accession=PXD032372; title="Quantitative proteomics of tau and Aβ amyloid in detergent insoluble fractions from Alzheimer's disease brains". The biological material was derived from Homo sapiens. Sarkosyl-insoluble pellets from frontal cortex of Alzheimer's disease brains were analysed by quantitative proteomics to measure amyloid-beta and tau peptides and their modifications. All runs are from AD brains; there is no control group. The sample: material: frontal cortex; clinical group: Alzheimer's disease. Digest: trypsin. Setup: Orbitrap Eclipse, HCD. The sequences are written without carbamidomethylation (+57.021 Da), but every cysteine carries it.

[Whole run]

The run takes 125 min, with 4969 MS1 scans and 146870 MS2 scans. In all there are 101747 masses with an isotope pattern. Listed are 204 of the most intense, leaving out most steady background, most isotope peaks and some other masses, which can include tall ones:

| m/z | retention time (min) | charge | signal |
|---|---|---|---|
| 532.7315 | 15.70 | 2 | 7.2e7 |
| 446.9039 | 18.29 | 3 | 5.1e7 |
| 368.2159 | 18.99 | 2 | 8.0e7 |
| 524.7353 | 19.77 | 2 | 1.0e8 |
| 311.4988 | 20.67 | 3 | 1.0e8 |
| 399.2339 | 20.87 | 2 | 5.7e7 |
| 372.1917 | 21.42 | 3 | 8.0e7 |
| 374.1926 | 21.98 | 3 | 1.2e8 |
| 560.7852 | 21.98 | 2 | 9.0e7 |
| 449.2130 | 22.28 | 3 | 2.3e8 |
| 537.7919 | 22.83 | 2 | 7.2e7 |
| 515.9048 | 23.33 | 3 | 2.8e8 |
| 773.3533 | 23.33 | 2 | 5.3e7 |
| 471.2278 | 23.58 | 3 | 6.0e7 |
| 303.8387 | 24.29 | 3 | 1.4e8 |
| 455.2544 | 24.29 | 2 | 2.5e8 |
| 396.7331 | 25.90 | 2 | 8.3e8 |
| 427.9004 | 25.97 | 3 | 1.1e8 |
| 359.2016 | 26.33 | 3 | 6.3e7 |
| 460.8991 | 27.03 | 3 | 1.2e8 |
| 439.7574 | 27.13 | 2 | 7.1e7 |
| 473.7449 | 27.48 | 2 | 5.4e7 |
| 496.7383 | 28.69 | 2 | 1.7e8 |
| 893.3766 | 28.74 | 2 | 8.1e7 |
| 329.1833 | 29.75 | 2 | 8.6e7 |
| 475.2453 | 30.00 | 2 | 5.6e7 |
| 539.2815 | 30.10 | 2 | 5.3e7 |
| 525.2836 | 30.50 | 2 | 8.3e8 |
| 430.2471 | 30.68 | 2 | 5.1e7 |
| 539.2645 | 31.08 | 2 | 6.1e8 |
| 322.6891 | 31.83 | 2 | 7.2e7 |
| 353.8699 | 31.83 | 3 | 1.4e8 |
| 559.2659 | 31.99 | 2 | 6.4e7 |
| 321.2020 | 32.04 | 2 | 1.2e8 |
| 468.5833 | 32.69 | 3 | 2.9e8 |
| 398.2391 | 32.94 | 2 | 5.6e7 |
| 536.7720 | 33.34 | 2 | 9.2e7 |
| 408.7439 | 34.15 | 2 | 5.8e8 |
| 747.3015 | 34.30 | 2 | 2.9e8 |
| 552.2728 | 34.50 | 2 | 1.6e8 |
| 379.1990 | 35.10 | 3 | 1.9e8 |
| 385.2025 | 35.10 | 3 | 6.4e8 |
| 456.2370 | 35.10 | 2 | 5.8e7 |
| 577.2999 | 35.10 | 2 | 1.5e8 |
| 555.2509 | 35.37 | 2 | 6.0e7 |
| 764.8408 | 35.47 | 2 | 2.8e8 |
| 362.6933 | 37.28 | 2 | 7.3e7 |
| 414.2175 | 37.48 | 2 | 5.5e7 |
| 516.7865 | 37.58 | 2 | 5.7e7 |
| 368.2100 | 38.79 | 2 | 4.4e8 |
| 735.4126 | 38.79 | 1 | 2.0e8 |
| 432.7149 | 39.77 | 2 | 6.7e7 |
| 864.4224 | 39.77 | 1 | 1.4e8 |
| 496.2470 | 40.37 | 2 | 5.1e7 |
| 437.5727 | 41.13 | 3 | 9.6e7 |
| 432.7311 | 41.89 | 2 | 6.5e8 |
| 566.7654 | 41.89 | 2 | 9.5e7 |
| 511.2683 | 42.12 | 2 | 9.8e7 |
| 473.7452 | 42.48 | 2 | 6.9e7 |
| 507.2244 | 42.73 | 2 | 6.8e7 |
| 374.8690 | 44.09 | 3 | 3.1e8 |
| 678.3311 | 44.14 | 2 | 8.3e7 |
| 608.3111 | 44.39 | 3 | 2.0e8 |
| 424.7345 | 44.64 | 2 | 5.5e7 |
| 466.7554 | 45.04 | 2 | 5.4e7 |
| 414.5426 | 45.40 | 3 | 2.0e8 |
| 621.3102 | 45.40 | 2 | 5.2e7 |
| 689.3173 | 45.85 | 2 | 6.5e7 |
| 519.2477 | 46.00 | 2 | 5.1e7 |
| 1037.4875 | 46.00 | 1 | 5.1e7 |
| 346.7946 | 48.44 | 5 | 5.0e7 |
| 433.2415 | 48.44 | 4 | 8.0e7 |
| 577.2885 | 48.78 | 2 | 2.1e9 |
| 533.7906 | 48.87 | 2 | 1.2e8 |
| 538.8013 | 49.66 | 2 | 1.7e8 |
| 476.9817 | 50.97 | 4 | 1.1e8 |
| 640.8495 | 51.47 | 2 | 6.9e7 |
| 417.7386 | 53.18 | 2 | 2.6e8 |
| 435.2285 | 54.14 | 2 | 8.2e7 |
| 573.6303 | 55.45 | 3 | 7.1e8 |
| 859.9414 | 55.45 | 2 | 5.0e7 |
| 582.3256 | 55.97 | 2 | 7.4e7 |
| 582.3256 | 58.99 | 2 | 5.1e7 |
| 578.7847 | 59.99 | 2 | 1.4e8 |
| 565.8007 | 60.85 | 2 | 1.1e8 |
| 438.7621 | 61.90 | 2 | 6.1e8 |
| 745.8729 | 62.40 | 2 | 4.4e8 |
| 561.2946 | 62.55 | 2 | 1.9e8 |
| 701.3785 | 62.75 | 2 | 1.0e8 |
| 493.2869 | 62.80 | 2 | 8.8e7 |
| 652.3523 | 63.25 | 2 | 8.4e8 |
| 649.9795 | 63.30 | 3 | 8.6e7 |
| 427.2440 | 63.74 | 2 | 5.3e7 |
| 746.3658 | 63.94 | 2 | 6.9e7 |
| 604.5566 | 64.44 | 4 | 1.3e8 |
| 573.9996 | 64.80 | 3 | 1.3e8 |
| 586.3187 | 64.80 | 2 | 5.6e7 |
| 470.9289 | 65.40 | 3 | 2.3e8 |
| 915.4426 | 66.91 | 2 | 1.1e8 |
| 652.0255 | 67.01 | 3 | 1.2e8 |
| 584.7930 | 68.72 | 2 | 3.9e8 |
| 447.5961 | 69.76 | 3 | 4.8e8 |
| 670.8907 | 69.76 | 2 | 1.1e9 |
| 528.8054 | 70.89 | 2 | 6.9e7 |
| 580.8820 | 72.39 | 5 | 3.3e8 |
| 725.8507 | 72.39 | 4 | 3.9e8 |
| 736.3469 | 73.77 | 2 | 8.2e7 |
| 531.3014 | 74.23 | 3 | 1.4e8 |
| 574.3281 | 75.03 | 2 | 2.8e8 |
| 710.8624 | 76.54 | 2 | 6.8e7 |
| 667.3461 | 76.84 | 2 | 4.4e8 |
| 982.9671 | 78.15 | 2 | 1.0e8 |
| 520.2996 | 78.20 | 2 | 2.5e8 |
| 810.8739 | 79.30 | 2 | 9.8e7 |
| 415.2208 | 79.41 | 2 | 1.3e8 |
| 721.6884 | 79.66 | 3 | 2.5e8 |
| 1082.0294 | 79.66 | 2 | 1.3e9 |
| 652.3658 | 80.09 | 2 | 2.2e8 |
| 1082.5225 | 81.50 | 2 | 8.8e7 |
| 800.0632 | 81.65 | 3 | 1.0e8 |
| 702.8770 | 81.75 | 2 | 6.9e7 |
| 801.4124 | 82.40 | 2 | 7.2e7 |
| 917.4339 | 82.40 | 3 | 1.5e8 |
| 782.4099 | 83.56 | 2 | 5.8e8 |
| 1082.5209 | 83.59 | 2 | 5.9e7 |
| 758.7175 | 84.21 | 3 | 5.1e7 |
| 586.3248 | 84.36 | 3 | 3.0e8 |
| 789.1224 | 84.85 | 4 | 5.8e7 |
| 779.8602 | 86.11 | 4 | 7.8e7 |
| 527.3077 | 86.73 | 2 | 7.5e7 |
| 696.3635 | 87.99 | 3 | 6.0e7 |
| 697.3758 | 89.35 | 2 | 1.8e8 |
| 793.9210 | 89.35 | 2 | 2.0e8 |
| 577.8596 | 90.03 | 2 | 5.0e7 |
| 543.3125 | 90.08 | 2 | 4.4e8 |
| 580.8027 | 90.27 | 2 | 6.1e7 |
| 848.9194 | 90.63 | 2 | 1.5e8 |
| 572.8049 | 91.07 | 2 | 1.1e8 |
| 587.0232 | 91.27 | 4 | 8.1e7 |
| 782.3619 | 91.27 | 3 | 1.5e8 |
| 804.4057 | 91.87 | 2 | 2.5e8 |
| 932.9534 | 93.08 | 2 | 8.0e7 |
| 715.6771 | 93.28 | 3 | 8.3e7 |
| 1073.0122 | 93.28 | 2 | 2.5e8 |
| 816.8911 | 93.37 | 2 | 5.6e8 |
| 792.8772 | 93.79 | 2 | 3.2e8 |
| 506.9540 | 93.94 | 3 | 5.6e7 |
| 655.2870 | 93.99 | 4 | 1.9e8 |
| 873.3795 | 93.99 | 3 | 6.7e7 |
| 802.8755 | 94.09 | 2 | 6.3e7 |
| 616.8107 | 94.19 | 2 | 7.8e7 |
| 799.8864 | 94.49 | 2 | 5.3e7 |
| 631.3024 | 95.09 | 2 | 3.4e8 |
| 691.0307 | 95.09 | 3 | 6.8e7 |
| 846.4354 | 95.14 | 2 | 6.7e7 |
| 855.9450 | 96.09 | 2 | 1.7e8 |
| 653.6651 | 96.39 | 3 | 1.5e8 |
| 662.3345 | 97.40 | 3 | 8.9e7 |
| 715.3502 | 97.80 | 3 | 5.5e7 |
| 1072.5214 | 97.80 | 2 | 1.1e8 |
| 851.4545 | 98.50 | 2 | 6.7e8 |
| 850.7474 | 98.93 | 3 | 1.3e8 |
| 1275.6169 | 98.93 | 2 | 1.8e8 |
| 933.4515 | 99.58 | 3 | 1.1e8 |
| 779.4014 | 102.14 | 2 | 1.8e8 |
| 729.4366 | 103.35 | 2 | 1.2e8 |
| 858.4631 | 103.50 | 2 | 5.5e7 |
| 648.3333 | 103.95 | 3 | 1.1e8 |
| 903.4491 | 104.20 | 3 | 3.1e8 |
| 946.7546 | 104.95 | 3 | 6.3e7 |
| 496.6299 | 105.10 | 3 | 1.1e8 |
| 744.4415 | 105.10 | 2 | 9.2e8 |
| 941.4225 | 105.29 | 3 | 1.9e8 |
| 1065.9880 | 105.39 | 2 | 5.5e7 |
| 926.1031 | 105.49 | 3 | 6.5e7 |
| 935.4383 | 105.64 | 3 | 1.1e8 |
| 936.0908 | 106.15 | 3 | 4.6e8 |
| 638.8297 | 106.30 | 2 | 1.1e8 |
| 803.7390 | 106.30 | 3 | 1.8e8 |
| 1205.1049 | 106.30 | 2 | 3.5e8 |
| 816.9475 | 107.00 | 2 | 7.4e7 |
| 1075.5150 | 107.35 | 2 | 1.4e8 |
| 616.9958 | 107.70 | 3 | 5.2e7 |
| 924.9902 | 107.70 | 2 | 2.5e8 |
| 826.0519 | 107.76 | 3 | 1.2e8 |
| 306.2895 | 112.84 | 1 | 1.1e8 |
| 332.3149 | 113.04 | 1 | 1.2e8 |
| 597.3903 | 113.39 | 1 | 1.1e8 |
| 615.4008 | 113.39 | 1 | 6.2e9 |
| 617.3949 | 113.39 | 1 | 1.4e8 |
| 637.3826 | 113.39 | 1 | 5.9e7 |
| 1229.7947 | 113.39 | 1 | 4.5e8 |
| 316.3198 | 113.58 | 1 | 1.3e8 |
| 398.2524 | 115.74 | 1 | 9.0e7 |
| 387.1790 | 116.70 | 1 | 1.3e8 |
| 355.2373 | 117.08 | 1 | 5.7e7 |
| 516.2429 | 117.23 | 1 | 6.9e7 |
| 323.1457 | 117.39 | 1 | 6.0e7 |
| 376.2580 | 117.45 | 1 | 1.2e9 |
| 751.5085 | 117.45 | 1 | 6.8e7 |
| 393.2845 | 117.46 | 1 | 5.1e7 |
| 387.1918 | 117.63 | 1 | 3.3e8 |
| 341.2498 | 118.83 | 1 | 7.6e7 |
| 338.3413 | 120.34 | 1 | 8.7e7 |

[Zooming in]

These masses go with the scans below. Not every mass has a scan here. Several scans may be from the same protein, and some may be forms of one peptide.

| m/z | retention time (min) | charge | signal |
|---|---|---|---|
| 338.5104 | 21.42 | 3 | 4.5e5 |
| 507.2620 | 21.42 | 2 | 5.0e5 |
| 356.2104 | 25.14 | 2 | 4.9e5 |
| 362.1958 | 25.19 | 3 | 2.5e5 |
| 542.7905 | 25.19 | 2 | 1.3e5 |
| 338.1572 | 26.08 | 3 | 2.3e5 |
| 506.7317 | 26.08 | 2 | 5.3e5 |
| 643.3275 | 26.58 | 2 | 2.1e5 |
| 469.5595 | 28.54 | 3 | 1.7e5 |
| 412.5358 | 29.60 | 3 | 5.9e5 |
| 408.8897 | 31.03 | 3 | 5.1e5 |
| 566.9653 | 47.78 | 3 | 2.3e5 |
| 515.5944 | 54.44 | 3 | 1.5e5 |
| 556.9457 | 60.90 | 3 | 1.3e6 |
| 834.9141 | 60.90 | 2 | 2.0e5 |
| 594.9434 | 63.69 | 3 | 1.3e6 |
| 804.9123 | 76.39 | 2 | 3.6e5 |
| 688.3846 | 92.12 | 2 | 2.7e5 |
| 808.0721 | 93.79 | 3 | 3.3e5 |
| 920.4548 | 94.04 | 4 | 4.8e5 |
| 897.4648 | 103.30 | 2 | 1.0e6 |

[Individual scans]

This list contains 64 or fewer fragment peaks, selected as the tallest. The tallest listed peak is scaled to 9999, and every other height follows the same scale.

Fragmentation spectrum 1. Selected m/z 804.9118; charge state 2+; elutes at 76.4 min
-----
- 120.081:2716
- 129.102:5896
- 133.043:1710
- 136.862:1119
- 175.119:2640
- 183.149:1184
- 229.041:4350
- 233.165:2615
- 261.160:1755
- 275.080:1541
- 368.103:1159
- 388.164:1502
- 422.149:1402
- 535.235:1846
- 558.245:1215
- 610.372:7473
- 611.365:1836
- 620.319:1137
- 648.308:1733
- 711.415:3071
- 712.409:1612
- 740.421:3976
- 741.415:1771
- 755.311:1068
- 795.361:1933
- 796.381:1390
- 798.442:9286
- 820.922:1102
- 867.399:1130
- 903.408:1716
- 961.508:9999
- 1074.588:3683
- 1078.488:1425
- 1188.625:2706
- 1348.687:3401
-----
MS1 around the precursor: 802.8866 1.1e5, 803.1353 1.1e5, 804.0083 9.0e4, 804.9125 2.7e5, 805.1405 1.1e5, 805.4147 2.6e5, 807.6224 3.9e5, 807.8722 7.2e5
Best match: IFCNLYSTPGPAIR
Probability correct: 0.99
Fragment matches:
175.119: y1
610.372: y6
711.415: y7
798.442: y8
961.508: y9
1074.588: y10
1188.625: y11
1348.687: y12
261.160: b2
535.235: b4
648.308: b5
1078.488: b9-18
233.165: a2
620.319: a5
275.080: int(CN)
388.164: int(CNL)
422.149: int(FCN)
120.081: imm(F)
133.043: imm(C(cam))

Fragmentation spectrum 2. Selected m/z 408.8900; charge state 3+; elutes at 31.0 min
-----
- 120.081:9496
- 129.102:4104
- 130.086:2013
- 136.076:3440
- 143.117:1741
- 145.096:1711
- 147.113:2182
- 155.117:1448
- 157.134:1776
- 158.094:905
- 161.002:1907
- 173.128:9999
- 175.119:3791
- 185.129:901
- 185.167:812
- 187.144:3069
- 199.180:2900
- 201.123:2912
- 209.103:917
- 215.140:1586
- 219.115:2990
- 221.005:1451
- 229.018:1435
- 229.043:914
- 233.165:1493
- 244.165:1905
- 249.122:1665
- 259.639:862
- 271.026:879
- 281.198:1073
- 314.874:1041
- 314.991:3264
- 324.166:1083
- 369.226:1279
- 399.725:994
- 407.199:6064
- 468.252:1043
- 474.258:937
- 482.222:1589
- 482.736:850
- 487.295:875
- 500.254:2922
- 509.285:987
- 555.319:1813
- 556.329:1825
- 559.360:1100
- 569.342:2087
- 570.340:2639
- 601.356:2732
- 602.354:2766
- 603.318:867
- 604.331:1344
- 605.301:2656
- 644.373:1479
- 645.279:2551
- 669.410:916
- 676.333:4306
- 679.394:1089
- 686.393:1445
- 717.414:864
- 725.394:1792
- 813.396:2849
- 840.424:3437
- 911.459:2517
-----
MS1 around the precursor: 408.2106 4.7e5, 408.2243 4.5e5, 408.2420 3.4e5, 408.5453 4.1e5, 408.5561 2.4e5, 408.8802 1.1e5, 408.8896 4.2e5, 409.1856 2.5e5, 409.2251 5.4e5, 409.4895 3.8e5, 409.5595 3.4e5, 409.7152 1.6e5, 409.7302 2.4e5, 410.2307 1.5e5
Best match: TVIADGSLSHPK
Probability correct: 0.99
Fragment matches:
147.113: y1
244.165: y2
468.252: y4
725.394: y7
840.424: y8
911.459: y9
201.123: b2
129.102: y1-18
130.086: y1-17
173.128: a2

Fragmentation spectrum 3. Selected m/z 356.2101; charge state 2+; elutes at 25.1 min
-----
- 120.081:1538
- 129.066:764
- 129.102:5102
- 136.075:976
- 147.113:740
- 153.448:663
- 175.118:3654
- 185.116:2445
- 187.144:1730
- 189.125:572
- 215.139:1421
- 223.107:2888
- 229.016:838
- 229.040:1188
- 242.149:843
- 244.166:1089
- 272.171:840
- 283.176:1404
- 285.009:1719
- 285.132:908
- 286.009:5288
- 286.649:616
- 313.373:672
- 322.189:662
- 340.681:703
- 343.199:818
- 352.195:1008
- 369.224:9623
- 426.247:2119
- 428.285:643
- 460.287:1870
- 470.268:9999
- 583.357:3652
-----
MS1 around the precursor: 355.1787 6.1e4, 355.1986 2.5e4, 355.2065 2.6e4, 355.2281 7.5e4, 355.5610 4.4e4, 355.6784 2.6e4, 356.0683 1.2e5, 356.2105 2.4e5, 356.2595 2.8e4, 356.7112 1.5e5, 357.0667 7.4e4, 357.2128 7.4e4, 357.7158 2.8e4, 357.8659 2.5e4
Best match: GAITPPR
Probability correct: 0.99
Fragment matches:
175.118: y1
272.171: y2
369.224: y3
470.268: y4
583.357: y5
129.066: b2
242.149: b3
343.199: b4
352.195: y3-17
283.176: y5-18(2+)
187.144: int(IT-28)
215.139: int(IT)

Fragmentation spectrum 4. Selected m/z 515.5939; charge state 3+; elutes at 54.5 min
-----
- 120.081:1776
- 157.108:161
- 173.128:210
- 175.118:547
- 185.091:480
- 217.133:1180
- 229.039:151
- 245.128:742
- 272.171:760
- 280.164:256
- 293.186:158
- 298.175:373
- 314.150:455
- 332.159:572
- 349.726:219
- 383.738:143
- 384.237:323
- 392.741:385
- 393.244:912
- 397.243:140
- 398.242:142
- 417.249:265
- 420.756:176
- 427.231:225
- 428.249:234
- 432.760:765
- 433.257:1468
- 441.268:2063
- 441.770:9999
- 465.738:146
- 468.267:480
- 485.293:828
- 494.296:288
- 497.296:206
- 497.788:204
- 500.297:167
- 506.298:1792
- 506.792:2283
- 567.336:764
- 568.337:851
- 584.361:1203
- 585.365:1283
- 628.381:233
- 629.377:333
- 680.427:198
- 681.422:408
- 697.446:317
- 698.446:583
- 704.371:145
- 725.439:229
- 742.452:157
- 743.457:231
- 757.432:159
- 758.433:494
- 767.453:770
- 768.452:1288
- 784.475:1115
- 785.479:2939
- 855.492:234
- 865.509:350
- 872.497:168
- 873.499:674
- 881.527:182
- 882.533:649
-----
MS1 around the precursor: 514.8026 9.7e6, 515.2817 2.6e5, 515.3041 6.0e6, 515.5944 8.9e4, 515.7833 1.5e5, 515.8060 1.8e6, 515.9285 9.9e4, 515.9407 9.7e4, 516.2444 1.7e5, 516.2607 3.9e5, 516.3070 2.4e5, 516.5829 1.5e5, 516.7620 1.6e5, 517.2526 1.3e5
Best match: no peptide assigned

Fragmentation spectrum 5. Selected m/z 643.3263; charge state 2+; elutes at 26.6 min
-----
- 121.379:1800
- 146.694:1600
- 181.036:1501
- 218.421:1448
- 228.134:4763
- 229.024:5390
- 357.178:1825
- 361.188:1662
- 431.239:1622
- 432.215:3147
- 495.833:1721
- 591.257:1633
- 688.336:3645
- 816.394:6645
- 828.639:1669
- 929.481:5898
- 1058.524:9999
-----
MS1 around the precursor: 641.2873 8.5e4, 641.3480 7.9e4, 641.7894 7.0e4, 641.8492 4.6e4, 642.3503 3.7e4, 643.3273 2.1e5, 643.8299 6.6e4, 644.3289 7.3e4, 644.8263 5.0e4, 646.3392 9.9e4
Best match: VQELQQQAEGR
Probability correct: 0.99
Fragment matches:
361.188: y3
432.215: y4
688.336: y6
816.394: y7
929.481: y8
1058.524: y9
228.134: b2
357.178: b3

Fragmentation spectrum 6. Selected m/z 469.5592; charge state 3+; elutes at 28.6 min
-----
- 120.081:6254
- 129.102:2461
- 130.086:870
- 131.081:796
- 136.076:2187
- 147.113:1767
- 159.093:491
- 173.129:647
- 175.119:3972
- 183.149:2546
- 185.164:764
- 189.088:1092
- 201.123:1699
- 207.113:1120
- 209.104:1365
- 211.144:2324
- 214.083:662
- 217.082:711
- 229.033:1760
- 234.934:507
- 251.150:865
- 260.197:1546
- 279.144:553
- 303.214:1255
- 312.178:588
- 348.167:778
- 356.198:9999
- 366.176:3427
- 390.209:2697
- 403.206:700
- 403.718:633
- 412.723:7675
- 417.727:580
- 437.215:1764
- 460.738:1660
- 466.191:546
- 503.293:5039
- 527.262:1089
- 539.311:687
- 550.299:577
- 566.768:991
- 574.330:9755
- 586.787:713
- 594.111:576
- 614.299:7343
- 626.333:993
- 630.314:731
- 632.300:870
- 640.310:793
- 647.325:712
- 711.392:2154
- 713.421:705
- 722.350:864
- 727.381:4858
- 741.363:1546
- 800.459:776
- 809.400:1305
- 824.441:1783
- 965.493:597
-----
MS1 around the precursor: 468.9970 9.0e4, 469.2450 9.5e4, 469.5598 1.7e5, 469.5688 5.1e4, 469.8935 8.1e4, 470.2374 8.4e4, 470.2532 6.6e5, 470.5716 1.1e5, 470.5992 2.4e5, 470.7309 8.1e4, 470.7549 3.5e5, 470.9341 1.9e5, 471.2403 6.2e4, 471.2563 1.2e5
Best match: FSSGSSIDSHVQR
Probability correct: 0.90
Fragment matches:
175.119: y1
539.311: y4
626.333: y5
741.363: y6
586.787: y11(2+)
630.314: y12(2+)
466.191: b5
207.113: a2
120.081: imm(F)
Probably co-isolated: GGPGPAVASAR (2+), giving b5 366.176, b6 437.215, y5 503.293, y6 574.330

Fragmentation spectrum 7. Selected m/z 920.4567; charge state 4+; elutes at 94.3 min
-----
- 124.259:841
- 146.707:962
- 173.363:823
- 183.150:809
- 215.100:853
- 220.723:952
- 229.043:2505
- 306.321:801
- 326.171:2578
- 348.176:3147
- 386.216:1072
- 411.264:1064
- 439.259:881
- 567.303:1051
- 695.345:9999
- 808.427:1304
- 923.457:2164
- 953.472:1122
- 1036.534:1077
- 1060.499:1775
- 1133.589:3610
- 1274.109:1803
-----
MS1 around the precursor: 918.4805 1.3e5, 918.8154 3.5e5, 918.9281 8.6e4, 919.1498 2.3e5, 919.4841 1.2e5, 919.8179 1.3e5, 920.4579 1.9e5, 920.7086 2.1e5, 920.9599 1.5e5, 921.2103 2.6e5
Best match: DVNPSILFSSHQEHQDTLALGGQAPIDIPPDNPR
Probability correct: 0.60
Other candidates: other (confidence 0.40)
Fragment matches:
386.216: y3
695.345: y6
348.176: y6(2+)
808.427: y7
923.457: y8
1036.534: y9
1133.589: y10
567.303: y10(2+)
215.100: b2
1060.499: b19(2+)
326.171: int(PID)

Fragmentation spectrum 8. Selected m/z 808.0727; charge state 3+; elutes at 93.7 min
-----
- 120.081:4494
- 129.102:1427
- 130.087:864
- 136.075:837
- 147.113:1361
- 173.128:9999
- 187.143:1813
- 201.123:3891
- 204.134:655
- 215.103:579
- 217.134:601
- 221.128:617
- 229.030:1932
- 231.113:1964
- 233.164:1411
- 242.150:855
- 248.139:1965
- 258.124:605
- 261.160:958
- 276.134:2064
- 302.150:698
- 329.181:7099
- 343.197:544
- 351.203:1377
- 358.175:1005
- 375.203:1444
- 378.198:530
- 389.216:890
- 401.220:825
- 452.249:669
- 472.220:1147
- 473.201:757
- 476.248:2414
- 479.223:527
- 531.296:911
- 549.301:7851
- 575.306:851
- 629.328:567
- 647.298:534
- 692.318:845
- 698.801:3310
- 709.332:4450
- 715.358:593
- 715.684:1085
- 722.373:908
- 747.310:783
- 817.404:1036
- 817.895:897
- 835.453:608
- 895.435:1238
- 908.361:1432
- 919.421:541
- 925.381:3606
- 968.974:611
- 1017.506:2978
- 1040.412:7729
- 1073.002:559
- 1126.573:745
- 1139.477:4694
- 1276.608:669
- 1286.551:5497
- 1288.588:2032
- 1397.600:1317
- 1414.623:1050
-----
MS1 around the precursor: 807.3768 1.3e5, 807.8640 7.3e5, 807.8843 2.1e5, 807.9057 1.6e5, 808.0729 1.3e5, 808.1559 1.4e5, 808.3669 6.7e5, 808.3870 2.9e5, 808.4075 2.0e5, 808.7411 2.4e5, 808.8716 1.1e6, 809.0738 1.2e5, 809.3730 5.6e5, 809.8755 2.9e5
Best match: LFQPFGVIDECTVLRGPDGSSK
Probability correct: 0.90
Fragment matches:
147.113: y1
378.198: y4
647.298: y7
1276.608: y12
817.404: y15(2+)
895.435: y17(2+)
968.974: y18(2+)
1017.506: y19(2+)
261.160: b2
389.216: b3
129.102: y1-18
130.087: y1-17
1073.002: y20-17(2+)
1288.588: b11-18
233.164: a2
120.081: imm(F)

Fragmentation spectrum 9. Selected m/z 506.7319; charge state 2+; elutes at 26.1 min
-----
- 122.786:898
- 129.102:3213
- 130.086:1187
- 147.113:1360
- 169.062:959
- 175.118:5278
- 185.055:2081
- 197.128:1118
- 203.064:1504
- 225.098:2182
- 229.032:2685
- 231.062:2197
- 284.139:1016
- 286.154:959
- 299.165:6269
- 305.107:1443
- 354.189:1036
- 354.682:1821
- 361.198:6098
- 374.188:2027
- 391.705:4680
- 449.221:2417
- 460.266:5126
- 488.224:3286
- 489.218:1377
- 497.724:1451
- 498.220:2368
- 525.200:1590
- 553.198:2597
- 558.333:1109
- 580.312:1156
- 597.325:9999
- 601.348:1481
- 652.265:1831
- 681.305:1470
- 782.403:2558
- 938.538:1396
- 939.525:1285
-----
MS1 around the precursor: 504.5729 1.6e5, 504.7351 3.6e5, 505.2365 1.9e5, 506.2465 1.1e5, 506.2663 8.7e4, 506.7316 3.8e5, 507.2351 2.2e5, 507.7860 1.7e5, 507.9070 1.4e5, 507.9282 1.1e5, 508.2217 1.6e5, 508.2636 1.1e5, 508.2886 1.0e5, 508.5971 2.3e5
Best match: DDGQHVWR
Probability correct: 0.99
Fragment matches:
175.118: y1
361.198: y2
460.266: y3
597.325: y4
299.165: y4(2+)
782.403: y6
391.705: y6(2+)
449.221: y7(2+)
231.062: b2
553.198: b5
652.265: b6
354.682: y5-17(2+)
203.064: a2
525.200: a5
497.724: precursor-18(2+)
498.220: precursor-17(2+)
286.154: int(VW)

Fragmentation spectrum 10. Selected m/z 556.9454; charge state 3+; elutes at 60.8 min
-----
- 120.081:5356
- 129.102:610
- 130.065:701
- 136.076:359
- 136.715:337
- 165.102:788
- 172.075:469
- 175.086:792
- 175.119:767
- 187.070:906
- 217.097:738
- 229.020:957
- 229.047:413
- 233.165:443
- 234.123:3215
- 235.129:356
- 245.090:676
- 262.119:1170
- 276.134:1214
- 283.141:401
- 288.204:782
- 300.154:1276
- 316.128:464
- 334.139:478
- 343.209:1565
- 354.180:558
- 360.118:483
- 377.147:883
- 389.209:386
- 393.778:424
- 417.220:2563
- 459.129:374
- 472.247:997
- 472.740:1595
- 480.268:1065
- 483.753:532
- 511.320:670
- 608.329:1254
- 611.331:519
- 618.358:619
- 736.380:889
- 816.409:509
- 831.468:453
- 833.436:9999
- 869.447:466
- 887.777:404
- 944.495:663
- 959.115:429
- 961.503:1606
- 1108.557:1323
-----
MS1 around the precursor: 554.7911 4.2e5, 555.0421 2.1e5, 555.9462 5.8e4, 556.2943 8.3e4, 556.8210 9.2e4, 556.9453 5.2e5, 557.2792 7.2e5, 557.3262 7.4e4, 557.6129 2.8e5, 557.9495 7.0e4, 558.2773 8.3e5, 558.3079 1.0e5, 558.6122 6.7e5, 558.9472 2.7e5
Best match: NFDALFQPQQHPAR
Probability correct: 0.99
Fragment matches:
175.119: y1
343.209: y3
480.268: y4
608.329: y5
736.380: y6
833.436: y7
417.220: y7(2+)
961.503: y8
1108.557: y9
611.331: y10(2+)
262.119: b2
377.147: b3
816.409: y7-17
472.740: y8-17(2+)
245.090: b2-17
360.118: b3-17
234.123: a2
187.070: int(DA)
276.134: int(FQ)
300.154: int(DAL)
334.139: int(FDA)
354.180: int(QPQ)
120.081: imm(F)

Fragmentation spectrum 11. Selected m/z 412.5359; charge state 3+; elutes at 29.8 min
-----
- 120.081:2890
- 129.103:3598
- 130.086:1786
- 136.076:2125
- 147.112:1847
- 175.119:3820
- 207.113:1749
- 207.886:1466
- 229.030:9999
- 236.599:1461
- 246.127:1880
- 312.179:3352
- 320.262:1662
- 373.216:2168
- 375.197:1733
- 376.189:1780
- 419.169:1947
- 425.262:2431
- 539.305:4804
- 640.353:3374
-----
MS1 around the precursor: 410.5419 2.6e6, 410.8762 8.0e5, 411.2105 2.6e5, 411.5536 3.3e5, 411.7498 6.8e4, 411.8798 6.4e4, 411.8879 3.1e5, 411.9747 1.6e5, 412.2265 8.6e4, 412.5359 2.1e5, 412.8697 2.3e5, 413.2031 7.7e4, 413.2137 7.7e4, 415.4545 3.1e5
Best match: no reliable match

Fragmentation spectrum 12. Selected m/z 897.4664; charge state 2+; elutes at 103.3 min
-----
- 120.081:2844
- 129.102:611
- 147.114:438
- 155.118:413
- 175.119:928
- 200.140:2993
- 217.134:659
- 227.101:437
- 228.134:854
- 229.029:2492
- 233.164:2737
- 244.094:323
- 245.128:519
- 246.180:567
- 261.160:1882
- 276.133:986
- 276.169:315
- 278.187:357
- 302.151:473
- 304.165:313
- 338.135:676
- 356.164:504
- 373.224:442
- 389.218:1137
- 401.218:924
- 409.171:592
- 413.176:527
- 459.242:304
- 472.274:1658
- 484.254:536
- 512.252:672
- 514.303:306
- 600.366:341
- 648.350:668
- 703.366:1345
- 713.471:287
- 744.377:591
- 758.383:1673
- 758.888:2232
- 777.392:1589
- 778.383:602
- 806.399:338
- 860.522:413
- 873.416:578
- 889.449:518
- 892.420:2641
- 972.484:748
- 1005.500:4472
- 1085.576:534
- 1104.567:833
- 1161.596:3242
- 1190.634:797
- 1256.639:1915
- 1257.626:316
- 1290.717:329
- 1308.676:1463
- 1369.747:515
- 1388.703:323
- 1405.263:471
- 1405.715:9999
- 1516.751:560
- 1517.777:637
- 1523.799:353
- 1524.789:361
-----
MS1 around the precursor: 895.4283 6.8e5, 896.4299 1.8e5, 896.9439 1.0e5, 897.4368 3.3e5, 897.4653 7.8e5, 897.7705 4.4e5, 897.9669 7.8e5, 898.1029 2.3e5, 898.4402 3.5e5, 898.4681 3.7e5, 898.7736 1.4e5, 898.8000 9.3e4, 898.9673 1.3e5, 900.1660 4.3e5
Compared with scan 8, the neutral mass is about 628.28 Da lighter. The peaks in common include that scan's b2 and b3. Shifted by that mass, divided by the ion's charge: scan 8's y19(2+) to 703.366 (y12(2+) here).
Best match: LFQPFGVIDECTVLR
Probability correct: 0.99
Fragment matches:
175.119: y1
648.350: y5
777.392: y6
892.420: y7
1005.500: y8
1104.567: y9
1161.596: y10
1308.676: y11
1405.715: y12
703.366: y12(2+)
261.160: b2
389.218: b3
1388.703: y12-17
1516.751: y13-17
758.383: y13-18(2+)
233.164: a2
217.134: int(PF-28)
245.128: int(PF)
276.133: int(FQ)
302.151: int(PFG)
304.165: int(FGV)
401.218: int(PFGV)
514.303: int(PFGVI)
120.081: imm(F)
758.888: y13-18(2+) 13C

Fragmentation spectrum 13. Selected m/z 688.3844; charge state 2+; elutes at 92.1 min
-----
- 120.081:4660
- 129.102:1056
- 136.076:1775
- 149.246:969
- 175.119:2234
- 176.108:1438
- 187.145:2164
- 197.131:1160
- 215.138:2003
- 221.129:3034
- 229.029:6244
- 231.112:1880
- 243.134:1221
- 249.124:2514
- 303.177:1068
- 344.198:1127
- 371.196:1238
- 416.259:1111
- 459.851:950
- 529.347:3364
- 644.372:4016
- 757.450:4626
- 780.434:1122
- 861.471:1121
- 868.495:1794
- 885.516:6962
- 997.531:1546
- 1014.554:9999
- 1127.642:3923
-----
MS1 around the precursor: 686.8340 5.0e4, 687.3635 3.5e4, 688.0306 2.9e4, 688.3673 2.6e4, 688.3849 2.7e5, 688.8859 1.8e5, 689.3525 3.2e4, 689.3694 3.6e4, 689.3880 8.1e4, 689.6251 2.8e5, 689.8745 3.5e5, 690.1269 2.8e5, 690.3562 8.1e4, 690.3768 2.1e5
Best match: FTIEQIDLLQR
Probability correct: 0.99
Fragment matches:
175.119: y1
303.177: y2
416.259: y3
529.347: y4
644.372: y5
757.450: y6
885.516: y7
1014.554: y8
1127.642: y9
249.124: b2
868.495: y7-17
997.531: y8-17
231.112: b2-18
344.198: b3-18
221.129: a2
187.145: int(TI-28)
215.138: int(TI)
243.134: int(IE)
120.081: imm(F)

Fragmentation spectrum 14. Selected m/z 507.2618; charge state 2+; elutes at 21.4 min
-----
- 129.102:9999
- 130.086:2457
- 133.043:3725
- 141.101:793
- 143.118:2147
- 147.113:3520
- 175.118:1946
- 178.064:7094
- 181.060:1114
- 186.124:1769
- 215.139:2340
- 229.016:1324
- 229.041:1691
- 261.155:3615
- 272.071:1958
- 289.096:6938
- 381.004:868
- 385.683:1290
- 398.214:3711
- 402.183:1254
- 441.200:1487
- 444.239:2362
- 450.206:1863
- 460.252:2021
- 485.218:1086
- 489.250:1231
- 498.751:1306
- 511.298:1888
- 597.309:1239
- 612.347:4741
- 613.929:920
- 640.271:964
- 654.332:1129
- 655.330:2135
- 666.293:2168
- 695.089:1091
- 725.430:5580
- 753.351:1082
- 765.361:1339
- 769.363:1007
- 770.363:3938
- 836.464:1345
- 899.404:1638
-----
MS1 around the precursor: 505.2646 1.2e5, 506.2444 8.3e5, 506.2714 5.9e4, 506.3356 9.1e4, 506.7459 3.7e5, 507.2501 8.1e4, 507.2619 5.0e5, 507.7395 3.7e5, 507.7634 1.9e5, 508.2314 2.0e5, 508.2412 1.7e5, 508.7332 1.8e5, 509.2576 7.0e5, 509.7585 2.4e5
Best match: CQITLHNK
Probability correct: 0.99
Fragment matches:
147.113: y1
261.155: y2
398.214: y3
511.298: y4
612.347: y5
725.430: y6
289.096: b2
402.183: b3
129.102: y1-18
130.086: y1-17
836.464: y7-17
272.071: b2-17
485.218: b4-18
133.043: a1
498.751: precursor-17(2+)
215.139: int(IT)

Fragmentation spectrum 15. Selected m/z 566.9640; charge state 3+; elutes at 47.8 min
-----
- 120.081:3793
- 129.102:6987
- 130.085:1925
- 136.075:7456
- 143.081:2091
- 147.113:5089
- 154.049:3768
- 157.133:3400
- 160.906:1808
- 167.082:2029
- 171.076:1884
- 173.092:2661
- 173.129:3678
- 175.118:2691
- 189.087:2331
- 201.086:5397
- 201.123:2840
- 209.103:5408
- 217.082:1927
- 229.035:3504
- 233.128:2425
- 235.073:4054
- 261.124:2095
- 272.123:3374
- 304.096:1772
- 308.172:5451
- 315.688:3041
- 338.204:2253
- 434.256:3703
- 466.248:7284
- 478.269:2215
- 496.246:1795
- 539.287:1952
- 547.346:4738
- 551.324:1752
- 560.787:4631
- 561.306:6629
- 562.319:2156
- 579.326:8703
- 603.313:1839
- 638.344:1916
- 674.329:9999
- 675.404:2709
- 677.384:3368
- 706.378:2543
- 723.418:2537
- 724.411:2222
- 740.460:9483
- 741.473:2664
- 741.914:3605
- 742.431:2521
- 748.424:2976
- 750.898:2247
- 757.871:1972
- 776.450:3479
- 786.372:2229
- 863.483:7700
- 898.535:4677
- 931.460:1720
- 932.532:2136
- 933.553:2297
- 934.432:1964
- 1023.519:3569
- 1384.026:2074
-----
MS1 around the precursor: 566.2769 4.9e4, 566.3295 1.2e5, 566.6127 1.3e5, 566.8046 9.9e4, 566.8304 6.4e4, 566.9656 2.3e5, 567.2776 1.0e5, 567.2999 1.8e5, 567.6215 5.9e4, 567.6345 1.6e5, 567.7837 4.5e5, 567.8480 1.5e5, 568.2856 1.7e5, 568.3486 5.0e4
Best match: AHVIGTPCSTQISSLK
Probability correct: 0.99
Fragment matches:
147.113: y1
434.256: y4
547.346: y5
675.404: y6
338.204: y6(2+)
776.450: y7
863.483: y8
1023.519: y9
560.787: y10(2+)
209.103: b2
308.172: b3
579.326: b6
129.102: y1-18
130.085: y1-17

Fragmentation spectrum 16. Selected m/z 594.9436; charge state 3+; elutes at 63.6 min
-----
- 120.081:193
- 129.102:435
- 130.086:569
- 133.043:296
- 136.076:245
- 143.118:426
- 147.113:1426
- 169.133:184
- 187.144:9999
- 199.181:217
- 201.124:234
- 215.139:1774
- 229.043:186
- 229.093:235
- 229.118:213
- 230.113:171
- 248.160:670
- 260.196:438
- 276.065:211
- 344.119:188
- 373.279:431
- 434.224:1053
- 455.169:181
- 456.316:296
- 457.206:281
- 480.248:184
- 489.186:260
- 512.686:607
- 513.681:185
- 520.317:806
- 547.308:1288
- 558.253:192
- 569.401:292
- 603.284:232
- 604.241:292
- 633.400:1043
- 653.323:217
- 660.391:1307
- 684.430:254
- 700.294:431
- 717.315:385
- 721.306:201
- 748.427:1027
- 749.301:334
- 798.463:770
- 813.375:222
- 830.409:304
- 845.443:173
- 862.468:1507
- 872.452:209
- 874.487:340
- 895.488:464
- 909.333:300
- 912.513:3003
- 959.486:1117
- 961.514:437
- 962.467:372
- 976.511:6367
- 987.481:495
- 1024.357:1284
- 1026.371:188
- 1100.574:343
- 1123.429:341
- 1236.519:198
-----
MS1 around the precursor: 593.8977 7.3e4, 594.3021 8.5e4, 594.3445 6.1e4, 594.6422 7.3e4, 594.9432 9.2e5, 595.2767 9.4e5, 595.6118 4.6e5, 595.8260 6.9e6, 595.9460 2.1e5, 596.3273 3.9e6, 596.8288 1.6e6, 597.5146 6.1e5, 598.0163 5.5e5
Best match: N(+0.98)GCRPYCDVLIGETK
Probability correct: 0.98
Fragment matches:
147.113: y1
248.160: y2
434.224: y4
547.308: y5
660.391: y6
874.487: y8
489.186: b4
749.301: b6
909.333: b7
455.169: b7(2+)
1024.357: b8
512.686: b8(2+)
1123.429: b9
1236.519: b10
129.102: y1-18
130.086: y1-17
721.306: a6
133.043: imm(C(cam))
136.076: imm(Y)

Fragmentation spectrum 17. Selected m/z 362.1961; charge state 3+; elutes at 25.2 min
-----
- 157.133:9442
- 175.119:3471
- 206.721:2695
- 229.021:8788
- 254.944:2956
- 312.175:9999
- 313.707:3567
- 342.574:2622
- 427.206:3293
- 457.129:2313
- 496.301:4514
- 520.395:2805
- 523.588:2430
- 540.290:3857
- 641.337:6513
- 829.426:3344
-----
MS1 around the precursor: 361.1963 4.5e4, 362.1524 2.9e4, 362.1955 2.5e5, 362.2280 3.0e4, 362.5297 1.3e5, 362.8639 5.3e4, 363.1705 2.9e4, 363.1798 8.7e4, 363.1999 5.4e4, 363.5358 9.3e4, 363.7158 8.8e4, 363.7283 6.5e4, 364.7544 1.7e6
Best match: AIASTTLDHR
Probability correct: 0.99
Fragment matches:
175.119: y1
312.175: y2
427.206: y3
540.290: y4
641.337: y5
829.426: y7
157.133: a2

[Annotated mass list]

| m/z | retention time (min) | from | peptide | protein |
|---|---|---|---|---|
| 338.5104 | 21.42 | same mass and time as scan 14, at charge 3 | CQITLHNK | DGKB |
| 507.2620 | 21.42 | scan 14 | CQITLHNK | DGKB |
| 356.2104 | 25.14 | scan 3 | GAITPPR | DGKB |
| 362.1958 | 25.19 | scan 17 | AIASTTLDHR | TNPO3 |
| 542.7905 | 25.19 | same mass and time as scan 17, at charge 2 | AIASTTLDHR | TNPO3 |
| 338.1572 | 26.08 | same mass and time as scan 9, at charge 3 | DDGQHVWR | DGKB |
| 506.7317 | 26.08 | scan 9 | DDGQHVWR | DGKB |
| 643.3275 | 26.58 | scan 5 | VQELQQQAEGR | SGSM2 |
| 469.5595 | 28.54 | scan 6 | FSSGSSIDSHVQR | SGSM2 |
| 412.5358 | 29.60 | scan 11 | unknown | - |
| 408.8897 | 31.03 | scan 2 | TVIADGSLSHPK | PALM2AKAP2 (or a close relative) |
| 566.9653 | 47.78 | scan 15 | AHVIGTPCSTQISSLK | OMG |
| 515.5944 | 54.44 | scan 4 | unknown | - |
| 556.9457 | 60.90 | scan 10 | NFDALFQPQQHPAR | FARSA |
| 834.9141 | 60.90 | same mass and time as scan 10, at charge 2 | NFDALFQPQQHPAR | FARSA |
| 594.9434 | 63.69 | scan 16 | N(+0.98)GCRPYCDVLIGETK | DNAJC6 |
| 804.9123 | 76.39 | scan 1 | IFCNLYSTPGPAIR | DNAJC6 |
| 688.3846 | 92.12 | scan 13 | FTIEQIDLLQR | HMBOX1 |
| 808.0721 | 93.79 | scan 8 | LFQPFGVIDECTVLRGPDGSSK | CELF5 |
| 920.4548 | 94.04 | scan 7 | DVNPSILFSSHQEHQDTLALGGQAPIDIPPDNPR (uncertain) | DNAJC6, if the peptide is right |
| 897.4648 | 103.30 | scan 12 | LFQPFGVIDECTVLR | CELF5 |

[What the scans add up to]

- Scans 1 and 16: 2 peptides of Auxilin (DNAJC6, O75061). These scans cover residues 180-193 and 249-263 of its 913 residues. Scan 7 may belong here too.
- Scans 3, 9 and 14: 3 peptides of Diacylglycerol kinase beta (DGKB, Q9Y6T7). These scans cover residues 114-120, 241-248 and 342-349 of its 804 residues.
- Scans 5 and 6: 2 peptides of Small G protein signaling modulator 2 (SGSM2, O43147). These scans cover residues 89-99 and 632-644 of its 1006 residues.
- Scans 8 and 12: 2 peptides of CUGBP Elav-like family member 5 (CELF5, Q8N6W0). These scans cover residues 153-174 of its 485 residues.